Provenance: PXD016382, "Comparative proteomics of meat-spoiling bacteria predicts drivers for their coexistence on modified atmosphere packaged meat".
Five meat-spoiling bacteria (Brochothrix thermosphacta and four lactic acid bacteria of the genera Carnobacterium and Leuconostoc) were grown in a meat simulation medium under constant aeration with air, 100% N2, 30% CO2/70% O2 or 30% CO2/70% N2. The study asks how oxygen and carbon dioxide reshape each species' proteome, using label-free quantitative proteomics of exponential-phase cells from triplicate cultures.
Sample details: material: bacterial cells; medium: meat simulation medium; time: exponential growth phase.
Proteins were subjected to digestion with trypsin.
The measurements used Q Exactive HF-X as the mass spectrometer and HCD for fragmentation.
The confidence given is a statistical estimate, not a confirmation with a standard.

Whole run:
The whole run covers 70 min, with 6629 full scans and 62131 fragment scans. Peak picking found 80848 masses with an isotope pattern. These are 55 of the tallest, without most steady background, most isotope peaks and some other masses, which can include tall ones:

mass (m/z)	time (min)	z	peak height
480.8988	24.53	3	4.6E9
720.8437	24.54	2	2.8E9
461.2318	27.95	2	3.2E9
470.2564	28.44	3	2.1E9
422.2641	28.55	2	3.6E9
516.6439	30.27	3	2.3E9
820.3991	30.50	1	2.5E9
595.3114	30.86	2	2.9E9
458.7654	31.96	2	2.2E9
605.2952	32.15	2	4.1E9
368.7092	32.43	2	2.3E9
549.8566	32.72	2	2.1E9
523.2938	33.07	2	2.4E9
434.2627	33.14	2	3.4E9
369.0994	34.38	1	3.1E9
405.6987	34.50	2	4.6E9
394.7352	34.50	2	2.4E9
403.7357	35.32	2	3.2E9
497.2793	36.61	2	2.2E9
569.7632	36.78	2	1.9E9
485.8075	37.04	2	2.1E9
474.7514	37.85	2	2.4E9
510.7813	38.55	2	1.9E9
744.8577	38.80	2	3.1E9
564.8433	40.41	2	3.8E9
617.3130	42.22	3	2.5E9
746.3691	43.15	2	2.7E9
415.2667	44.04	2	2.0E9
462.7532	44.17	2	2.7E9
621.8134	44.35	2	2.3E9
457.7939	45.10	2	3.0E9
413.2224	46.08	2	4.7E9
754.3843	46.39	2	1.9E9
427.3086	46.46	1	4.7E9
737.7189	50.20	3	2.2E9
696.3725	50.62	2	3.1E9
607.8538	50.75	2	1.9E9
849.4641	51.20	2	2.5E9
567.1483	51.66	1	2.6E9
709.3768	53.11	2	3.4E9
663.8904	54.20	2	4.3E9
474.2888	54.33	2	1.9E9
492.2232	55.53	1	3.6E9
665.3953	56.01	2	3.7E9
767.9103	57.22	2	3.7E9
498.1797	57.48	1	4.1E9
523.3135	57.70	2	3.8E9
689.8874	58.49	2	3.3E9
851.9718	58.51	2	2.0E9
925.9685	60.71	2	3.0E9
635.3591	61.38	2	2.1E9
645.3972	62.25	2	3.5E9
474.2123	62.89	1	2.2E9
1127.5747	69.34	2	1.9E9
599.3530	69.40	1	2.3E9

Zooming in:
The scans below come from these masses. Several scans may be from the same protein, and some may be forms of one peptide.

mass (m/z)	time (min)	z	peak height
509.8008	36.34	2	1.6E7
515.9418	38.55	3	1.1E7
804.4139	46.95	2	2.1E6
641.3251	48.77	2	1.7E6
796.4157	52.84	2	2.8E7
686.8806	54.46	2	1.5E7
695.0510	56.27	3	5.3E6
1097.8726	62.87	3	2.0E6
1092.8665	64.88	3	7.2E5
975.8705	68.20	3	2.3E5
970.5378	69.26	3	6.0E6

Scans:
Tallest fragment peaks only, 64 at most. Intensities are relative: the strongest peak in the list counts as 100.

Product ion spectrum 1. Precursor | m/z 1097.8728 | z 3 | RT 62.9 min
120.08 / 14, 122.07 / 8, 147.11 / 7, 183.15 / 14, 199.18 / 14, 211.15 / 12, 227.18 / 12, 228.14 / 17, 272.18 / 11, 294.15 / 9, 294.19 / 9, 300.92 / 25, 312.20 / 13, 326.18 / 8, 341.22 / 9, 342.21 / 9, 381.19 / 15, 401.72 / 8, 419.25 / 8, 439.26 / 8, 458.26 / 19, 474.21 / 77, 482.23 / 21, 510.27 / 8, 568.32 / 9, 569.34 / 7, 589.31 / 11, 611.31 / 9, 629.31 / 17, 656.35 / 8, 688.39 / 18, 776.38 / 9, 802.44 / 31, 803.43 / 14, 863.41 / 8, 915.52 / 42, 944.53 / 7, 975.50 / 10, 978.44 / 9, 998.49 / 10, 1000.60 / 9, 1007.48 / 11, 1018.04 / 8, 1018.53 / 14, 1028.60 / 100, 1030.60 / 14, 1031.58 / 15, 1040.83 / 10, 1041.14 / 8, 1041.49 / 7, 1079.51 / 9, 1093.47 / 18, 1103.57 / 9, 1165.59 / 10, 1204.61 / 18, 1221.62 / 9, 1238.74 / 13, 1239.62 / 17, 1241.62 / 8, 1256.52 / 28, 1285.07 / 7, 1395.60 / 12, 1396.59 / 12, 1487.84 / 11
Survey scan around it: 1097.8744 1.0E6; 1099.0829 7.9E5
Peak identities: 1028.60 (b9); 915.52 (b8); 802.44 (b7); 1256.52 (y10); 482.23 (y4); 458.26 (b8 2+); 1093.47 (y9); 688.39 (b6); 228.14 (int. NI); 629.31 (y5); 381.19 (y3); 199.18 (int. IL-CO); 183.15 (int. LP-CO); 120.08 (F immonium); 312.20 (int. PLT); 1238.74 (b11); 211.15 (int. LP); 227.18 (int. IL); 589.31 (b5); 341.22 (int. NIL); 776.38 (y6); 978.44 (y8); 294.15 (y2); 294.19 (int. PLT-H2O); 863.41 (y7); 1018.04 (b18 2+); 401.72 (b7 2+); 147.11 (y1)
Rank 1: RADFVVNILPLTSETTNYYDDSFFTSM(ox)K via the M+1 peak
How sure: fairly high
Also possible: nothing close

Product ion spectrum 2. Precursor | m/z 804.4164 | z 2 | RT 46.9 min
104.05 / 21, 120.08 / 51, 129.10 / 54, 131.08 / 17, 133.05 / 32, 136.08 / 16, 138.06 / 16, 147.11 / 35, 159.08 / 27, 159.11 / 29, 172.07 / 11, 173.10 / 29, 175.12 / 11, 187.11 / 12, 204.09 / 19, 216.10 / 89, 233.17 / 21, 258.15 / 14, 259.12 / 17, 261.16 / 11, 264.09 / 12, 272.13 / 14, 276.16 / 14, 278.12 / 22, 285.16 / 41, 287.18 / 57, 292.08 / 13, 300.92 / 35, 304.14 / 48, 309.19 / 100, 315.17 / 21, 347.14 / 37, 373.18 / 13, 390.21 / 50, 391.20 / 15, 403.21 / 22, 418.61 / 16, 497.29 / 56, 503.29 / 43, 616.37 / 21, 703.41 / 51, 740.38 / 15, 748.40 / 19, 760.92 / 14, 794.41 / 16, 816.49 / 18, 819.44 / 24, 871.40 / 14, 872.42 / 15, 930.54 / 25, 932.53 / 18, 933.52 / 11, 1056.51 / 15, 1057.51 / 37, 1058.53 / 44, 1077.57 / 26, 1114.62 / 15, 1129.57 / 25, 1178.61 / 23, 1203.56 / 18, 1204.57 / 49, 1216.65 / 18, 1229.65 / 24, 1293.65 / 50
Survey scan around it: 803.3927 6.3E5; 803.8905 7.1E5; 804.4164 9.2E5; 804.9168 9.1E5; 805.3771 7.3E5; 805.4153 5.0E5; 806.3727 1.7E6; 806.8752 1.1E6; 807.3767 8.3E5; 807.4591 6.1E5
Peak identities: 216.10 (b3); 287.18 (a4); 129.10 (y1-H2O); 703.41 (y6); 1293.65 (y11); 390.21 (y3); 503.29 (y4); 147.11 (y1); 159.08 (b2); 1077.57 (y9); 930.54 (y8); 1229.65 (y11-CH4SO); 1178.61 (y10); 315.17 (b4); 616.37 (y5); 104.05 (M immonium); 816.49 (y7); 131.08 (a2); 1114.62 (y10-CH4SO); 276.16 (y2); 272.13 (int. GVD); 258.15 (y2-H2O); 373.18 (y3-NH3)
Rank 1: SAGVDTM(ox)NLSLLNEK
How sure: high
Also possible: nothing close
Probably co-isolated: TAMVFGQMNEPPGAR, charge 2, m/z 803.39; its peaks: 173.10 (b2); 175.12 (y1); 304.14 (b3); 403.21 (b4); 497.29 (y5); 740.38 (y7); 1056.51 (y10)

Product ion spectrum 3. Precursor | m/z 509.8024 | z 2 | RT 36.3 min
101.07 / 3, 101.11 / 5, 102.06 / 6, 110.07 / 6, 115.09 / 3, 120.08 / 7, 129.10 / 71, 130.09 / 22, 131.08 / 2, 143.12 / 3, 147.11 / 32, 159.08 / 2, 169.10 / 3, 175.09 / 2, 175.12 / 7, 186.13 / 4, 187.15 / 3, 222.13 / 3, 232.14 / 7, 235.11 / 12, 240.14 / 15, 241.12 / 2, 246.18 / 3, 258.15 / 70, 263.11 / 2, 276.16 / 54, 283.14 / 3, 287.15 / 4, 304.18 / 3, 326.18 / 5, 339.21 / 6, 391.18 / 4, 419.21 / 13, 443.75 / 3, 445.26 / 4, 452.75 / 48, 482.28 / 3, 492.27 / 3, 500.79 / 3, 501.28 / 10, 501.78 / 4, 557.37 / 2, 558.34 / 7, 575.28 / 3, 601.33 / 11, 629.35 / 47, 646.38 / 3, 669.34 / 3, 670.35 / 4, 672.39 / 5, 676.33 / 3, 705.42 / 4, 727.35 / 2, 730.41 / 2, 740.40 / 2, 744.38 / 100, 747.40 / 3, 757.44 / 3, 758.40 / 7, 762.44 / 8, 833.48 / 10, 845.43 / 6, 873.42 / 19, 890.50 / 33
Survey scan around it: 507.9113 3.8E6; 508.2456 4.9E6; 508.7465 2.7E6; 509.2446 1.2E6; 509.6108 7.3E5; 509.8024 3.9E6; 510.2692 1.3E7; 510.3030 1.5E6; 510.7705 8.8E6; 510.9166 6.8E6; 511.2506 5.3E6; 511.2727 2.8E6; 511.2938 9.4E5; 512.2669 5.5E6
Peak identities: 890.50 (y9); 240.14 (b3-NH3); 501.28 (precursor-NH3 2+); 833.48 (y8); 762.44 (y7); 232.14 (y2); 175.12 (y1); 558.34 (y5); 120.08 (F immonium); 101.11 (a1); 445.26 (y4); 705.42 (y6); 186.13 (b2); 169.10 (b2-NH3); 222.13 (b5-H2O 2+); 500.79 (precursor-H2O 2+)
Rank 1: KGAGFINVGR
How sure: high
Also possible: nothing close
Probably co-isolated: DFRPIDEK, charge 2, m/z 510.27; its peaks: 147.11 (y1); 263.11 (b2); 276.16 (y2); 419.21 (b3); 601.33 (y5); 629.35 (b5); 744.38 (b6); 757.44 (y6); 873.42 (b7)

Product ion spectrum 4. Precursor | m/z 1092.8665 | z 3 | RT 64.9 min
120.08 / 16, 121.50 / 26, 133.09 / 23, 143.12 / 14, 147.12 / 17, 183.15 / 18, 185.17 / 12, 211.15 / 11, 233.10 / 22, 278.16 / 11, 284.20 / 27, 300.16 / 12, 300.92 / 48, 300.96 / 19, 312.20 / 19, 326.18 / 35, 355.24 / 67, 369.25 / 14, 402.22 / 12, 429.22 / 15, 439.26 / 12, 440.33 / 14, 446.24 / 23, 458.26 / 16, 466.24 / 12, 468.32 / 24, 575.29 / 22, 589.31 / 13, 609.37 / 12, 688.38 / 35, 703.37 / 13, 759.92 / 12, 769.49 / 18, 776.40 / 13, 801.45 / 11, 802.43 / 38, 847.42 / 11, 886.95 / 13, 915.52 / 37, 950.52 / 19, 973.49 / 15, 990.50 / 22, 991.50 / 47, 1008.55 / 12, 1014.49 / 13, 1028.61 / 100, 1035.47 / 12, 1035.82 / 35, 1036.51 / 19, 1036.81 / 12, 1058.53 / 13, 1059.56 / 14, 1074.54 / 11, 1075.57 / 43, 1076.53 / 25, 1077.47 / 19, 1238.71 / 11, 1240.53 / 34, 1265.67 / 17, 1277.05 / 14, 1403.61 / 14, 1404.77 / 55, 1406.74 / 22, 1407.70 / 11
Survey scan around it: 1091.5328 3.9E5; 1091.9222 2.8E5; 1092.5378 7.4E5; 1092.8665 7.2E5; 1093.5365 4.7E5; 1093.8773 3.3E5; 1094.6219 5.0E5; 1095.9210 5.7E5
Peak identities: 1028.61 (b9); 802.43 (b7); 915.52 (b8); 688.38 (b6); 1240.53 (y10); 1077.47 (y9); 312.20 (int. PLT); 147.12 (y1); 120.08 (F immonium); 458.26 (b8 2+); 1403.61 (y11); 589.31 (b5); 466.24 (y4); 278.16 (y2); 847.42 (y7); 1238.71 (b11)
Rank 1: RADFVVNILPLTSETTN(deam)YYDDSFFTSMK via the M+1 peak
How sure: medium
Also possible: RADFVVNILPLTSETTNYYDDSFFTSMK via the M+2 peak (very low)

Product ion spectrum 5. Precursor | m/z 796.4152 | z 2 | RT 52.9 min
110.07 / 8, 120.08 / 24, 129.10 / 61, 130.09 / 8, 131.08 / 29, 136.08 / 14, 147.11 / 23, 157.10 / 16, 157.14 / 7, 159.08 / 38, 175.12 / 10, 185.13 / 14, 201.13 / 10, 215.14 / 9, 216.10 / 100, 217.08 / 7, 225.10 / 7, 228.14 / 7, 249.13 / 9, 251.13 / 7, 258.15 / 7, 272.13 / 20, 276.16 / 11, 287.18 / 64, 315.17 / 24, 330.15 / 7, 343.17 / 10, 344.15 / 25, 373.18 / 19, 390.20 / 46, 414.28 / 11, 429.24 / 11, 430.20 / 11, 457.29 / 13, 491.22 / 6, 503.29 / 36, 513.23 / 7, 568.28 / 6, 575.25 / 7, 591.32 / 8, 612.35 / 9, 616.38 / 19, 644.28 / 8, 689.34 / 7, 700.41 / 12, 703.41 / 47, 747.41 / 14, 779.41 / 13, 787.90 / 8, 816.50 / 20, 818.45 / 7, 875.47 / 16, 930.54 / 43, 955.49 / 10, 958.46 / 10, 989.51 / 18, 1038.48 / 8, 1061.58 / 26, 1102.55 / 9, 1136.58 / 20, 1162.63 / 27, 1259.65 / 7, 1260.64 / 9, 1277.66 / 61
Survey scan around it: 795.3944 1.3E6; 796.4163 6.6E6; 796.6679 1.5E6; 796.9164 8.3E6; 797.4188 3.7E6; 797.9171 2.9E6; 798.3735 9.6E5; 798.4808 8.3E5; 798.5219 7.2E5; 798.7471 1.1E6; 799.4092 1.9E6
Relative to scan 2, this peptide measures about 16.00 Da lighter. The peaks in common include scan 2's y1, y2, y3, y4, y5, y6, y7 and y8. Moved by the same mass: that scan's y9 to 1061.58, y10 to 1162.63, y11 to 1277.66.
Peak identities: 216.10 (b3); 287.18 (a4); 1277.66 (y11); 129.10 (y1-H2O); 703.41 (y6); 390.20 (y3); 930.54 (y8); 159.08 (b2); 503.29 (y4); 131.08 (a2); 1162.63 (y10); 1061.58 (y9); 315.17 (b4); 147.11 (y1); 816.50 (y7); 272.13 (int. GVD); 373.18 (y3-NH3); 616.38 (y5); 157.10 (int. GV); 430.20 (b5); 276.16 (y2); 201.13 (int. LS); 343.17 (int. AGVD); 1260.64 (y11-NH3); 644.28 (b7-H2O); 787.90 (precursor-NH3 2+); 130.09 (y1-NH3); 1259.65 (y11-H2O); 228.14 (int. NL); 258.15 (y2-H2O); 217.08 (int. DT)
Rank 1: SAGVDTMNLSLLNEK
How sure: high
Also possible: nothing close

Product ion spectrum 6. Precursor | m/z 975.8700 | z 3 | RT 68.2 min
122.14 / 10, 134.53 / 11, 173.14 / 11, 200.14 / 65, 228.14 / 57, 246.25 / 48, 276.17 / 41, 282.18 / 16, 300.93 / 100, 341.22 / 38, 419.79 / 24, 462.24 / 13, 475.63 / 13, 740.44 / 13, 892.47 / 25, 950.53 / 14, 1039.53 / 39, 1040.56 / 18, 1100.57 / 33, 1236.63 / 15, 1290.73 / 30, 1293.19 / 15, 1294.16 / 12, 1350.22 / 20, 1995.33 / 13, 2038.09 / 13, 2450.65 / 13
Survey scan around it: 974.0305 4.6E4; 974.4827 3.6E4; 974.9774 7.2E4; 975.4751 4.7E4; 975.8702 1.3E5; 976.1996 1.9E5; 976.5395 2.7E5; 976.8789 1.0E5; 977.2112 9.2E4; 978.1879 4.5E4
Peak identities: 200.14 (a2); 228.14 (b2); 276.17 (y2); 1039.53 (y9); 341.22 (b3); 1290.73 (b13); 892.47 (y8); 282.18 (int. PIA); 1293.19 (y25 2+); 1236.63 (y24 2+); 462.24 (y4); 740.44 (b7)
Rank 1: NIILTNASGIHGVPIAESVFGM(ox)LLADTR
How sure: fairly high
Also possible: nothing close

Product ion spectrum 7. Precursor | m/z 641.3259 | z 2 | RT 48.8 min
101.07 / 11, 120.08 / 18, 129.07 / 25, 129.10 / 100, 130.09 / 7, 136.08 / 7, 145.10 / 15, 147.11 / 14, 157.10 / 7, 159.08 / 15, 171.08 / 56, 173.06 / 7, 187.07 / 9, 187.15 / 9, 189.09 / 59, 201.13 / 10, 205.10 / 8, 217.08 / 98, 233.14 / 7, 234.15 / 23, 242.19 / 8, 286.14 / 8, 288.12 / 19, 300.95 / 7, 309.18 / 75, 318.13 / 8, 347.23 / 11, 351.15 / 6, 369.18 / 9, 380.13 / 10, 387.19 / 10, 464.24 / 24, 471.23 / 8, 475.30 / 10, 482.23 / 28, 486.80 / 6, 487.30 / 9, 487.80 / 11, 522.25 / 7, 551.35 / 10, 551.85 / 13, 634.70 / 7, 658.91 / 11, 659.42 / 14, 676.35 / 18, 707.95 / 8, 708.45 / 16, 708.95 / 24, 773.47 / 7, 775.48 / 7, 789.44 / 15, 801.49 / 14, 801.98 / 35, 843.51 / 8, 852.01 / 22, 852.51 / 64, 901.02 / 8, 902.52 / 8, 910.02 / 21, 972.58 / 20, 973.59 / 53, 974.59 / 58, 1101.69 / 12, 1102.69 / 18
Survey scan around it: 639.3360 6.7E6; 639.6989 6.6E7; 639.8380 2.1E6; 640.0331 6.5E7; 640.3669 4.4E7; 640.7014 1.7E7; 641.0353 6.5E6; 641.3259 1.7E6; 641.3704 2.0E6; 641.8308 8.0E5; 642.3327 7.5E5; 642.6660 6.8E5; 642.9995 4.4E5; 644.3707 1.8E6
Peak identities: 129.10 (y1-H2O); 676.35 (y7); 789.44 (y8); 147.11 (y1); 101.07 (Q immonium); 380.13 (b3); 205.10 (a2); 902.52 (y9); 130.09 (y1-NH3)
Rank 1: TMM(ox)IIGMGQVGK
How sure: medium
Also possible: TM(ox)MIIGMGQVGK (very low)

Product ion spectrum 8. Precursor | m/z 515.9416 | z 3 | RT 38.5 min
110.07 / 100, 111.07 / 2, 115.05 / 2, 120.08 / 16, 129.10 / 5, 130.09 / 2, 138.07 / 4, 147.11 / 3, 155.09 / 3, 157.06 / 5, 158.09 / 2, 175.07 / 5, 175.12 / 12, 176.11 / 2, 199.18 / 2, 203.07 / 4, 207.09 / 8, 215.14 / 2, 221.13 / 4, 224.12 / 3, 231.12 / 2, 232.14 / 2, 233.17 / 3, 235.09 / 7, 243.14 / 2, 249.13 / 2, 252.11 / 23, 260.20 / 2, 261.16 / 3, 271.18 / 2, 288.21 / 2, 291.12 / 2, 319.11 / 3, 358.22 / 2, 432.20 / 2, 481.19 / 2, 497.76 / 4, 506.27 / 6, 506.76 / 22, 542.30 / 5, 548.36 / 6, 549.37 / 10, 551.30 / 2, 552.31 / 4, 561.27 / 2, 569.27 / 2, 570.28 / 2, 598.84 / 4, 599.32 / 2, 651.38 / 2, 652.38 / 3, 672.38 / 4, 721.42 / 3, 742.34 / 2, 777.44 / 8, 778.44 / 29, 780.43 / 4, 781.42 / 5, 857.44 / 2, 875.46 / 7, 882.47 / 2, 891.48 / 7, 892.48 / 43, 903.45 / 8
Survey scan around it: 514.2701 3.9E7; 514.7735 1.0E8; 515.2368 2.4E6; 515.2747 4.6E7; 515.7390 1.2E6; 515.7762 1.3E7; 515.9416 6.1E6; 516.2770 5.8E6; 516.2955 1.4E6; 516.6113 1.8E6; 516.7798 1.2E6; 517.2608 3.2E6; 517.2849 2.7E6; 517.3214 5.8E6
Peak identities: 110.07 (H immonium); 120.08 (F immonium); 129.10 (y1-H2O); 542.30 (y9 2+); 175.07 (a2); 203.07 (b2); 672.38 (y11 2+); 598.84 (y10 2+); 147.11 (y1); 599.32 (y5); 260.20 (y2); 130.09 (y1-NH3)
Rank 1: SDFLLENKDSHLK
How sure: high
Also possible: nothing close

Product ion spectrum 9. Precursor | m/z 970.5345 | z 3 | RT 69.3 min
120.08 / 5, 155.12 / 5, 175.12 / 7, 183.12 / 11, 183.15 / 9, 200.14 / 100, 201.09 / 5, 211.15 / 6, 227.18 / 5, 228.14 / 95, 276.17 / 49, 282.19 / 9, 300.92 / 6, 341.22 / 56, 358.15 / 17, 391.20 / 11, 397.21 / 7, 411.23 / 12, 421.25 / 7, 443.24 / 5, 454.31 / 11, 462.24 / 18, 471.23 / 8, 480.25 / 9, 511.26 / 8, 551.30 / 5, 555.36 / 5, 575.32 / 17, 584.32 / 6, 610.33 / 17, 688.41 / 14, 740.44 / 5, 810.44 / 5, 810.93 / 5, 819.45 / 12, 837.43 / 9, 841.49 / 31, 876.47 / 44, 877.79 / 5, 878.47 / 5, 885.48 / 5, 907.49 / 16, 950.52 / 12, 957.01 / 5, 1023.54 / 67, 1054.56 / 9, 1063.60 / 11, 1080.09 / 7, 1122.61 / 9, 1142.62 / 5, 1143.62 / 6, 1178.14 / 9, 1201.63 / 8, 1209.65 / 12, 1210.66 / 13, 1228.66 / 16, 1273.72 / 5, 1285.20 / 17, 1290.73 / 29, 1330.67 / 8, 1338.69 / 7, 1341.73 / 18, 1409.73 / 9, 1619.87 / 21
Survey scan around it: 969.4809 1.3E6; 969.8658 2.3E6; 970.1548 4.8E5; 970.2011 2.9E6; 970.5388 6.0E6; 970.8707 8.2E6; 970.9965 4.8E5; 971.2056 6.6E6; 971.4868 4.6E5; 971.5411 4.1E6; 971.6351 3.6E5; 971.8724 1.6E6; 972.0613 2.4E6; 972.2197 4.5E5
Compared with scan 6, this peptide measures about 16.01 Da lighter. The peaks in common include that scan's b2, b3, b7, b13, y2 and y4. Shifted by that mass, divided by the ion's charge: that scan's y8 to 876.47, y9 to 1023.54, y25 2+ to 1285.20.
Peak identities: 200.14 (a2); 228.14 (b2); 1023.54 (y9); 341.22 (b3); 276.17 (y2); 876.47 (y8); 1290.73 (b13); 1619.87 (y15); 462.24 (y4); 1341.73 (y26 2+); 575.32 (y5); 1285.20 (y25 2+); 1228.66 (y24 2+); 688.41 (y6); 1210.66 (y11 M+1); 819.45 (y7); 411.23 (int. PIAE); 1209.65 (y11); 454.31 (b4); 391.20 (y3); 183.15 (int. PI-CO); 1409.73 (y13); 282.19 (int. PIA); 1122.61 (y10); 175.12 (y1); 1338.69 (y12); 211.15 (int. PI); 810.44 (b8-NH3); 120.08 (F immonium); 740.44 (b7); 957.01 (y18 2+); 227.18 (int. II); 201.09 (int. AE); 555.36 (b5)
Rank 1: NIILTNASGIHGVPIAESVFGMLLADTR
How sure: high
Also possible: nothing close

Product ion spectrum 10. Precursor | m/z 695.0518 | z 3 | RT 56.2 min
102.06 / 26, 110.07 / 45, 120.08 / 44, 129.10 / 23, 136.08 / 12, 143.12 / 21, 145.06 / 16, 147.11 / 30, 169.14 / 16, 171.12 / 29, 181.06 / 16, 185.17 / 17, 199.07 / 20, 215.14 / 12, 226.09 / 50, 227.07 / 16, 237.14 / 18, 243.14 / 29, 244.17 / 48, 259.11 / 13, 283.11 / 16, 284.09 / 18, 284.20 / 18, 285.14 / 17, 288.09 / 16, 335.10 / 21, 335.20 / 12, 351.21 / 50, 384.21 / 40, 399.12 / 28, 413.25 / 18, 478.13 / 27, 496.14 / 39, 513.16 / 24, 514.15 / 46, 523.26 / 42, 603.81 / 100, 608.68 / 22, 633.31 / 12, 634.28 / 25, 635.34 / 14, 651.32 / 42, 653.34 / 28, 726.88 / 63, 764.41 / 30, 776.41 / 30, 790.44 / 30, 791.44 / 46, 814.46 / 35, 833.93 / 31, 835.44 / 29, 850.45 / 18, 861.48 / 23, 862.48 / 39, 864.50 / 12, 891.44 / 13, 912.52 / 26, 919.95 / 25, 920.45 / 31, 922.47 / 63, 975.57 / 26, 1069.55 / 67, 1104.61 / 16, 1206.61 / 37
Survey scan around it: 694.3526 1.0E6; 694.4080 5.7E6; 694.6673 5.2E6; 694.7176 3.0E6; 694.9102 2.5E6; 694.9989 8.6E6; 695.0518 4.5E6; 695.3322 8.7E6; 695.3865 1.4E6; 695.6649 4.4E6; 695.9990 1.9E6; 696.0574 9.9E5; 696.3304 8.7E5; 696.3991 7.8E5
Peak identities: 244.17 (y2); 814.46 (y14 2+); 147.11 (y1); 912.52 (y16 2+); 102.06 (E immonium); 129.10 (y1-H2O); 608.68 (y16 3+); 145.06 (b2); 259.11 (b3)
Rank 1: SGNPVTEVSEIIKQDQIPK via the M+1 peak
How sure: medium
Also possible: nothing close

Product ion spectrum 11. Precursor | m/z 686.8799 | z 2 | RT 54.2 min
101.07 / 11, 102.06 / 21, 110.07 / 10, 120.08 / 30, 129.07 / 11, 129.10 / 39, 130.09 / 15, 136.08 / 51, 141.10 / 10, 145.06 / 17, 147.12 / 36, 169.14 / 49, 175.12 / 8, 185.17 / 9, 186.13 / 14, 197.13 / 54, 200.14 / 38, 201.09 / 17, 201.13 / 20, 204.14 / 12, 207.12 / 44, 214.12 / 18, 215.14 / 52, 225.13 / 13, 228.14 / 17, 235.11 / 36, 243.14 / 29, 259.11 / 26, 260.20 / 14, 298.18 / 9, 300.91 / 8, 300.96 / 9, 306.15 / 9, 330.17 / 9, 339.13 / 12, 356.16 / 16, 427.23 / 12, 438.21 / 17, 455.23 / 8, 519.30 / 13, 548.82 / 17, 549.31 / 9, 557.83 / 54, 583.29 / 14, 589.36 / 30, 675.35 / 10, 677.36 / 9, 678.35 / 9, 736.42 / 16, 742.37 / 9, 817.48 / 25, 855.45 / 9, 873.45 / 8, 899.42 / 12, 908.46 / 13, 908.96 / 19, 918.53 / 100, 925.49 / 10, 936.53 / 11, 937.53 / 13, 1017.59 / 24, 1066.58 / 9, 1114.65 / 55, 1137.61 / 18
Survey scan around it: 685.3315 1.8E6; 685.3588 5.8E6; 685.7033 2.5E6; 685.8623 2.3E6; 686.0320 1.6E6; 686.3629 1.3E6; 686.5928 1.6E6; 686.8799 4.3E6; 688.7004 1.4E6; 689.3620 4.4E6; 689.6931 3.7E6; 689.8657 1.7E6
Peak identities: 918.53 (y8); 1114.65 (y10); 557.83 (y10 2+); 129.10 (y1-H2O); 147.12 (y1); 589.36 (y5); 259.11 (b3); 817.48 (y7); 102.06 (E immonium); 438.21 (b5-NH3); 145.06 (b2); 548.82 (y10-H2O 2+); 356.16 (b4); 130.09 (y1-NH3); 260.20 (y2); 339.13 (b4-NH3); 298.18 (int. PVT); 549.31 (y10-NH3 2+); 330.17 (int. VTE); 455.23 (b5)
Rank 1: SGNPVTEVSEIIK
How sure: high
Also possible: nothing close

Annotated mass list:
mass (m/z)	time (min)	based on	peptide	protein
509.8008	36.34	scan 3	KGAGFINVGR	Phosphoglycerate dehydrogenase (A0AAW9JXY9)
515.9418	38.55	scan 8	SDFLLENKDSHLK	Phosphoglycerate dehydrogenase (A0AAW9JXY9)
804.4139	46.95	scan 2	SAGVDTM(ox)NLSLLNEK	Phosphoglycerate dehydrogenase (A0AAW9JXY9)
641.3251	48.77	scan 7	TMM(ox)IIGMGQVGK (site uncertain)	Phosphoglycerate dehydrogenase (A0AAW9JXY9)
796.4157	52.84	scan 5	SAGVDTMNLSLLNEK	Phosphoglycerate dehydrogenase (A0AAW9JXY9)
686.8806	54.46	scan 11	SGNPVTEVSEIIK	Phosphoglycerate dehydrogenase (A0AAW9JXY9)
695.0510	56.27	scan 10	SGNPVTEVSEIIKQDQIPK via the M+1 peak (uncertain)	Phosphoglycerate dehydrogenase (A0AAW9JXY9), if the peptide is right
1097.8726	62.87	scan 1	RADFVVNILPLTSETTNYYDDSFFTSM(ox)K via the M+1 peak	Phosphoglycerate dehydrogenase (A0AAW9JXY9)
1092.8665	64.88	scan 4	RADFVVNILPLTSETTN(deam)YYDDSFFTSMK via the M+1 peak (uncertain)	Phosphoglycerate dehydrogenase (A0AAW9JXY9)
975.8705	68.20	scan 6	NIILTNASGIHGVPIAESVFGM(ox)LLADTR	Phosphoglycerate dehydrogenase (A0AAW9JXY9)
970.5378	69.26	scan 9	NIILTNASGIHGVPIAESVFGMLLADTR	Phosphoglycerate dehydrogenase (A0AAW9JXY9)

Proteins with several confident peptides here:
- Scans 1, 2, 3, 4, 5, 6, 7, 8, 9 and 11: 7 peptides of Phosphoglycerate dehydrogenase (RAK27_02710, A0AAW9JXY9). These scans cover residues 56-68, 74-116, 143-154, 173-185 and 195-232 of its 320 residues. Scan 10 may belong here too.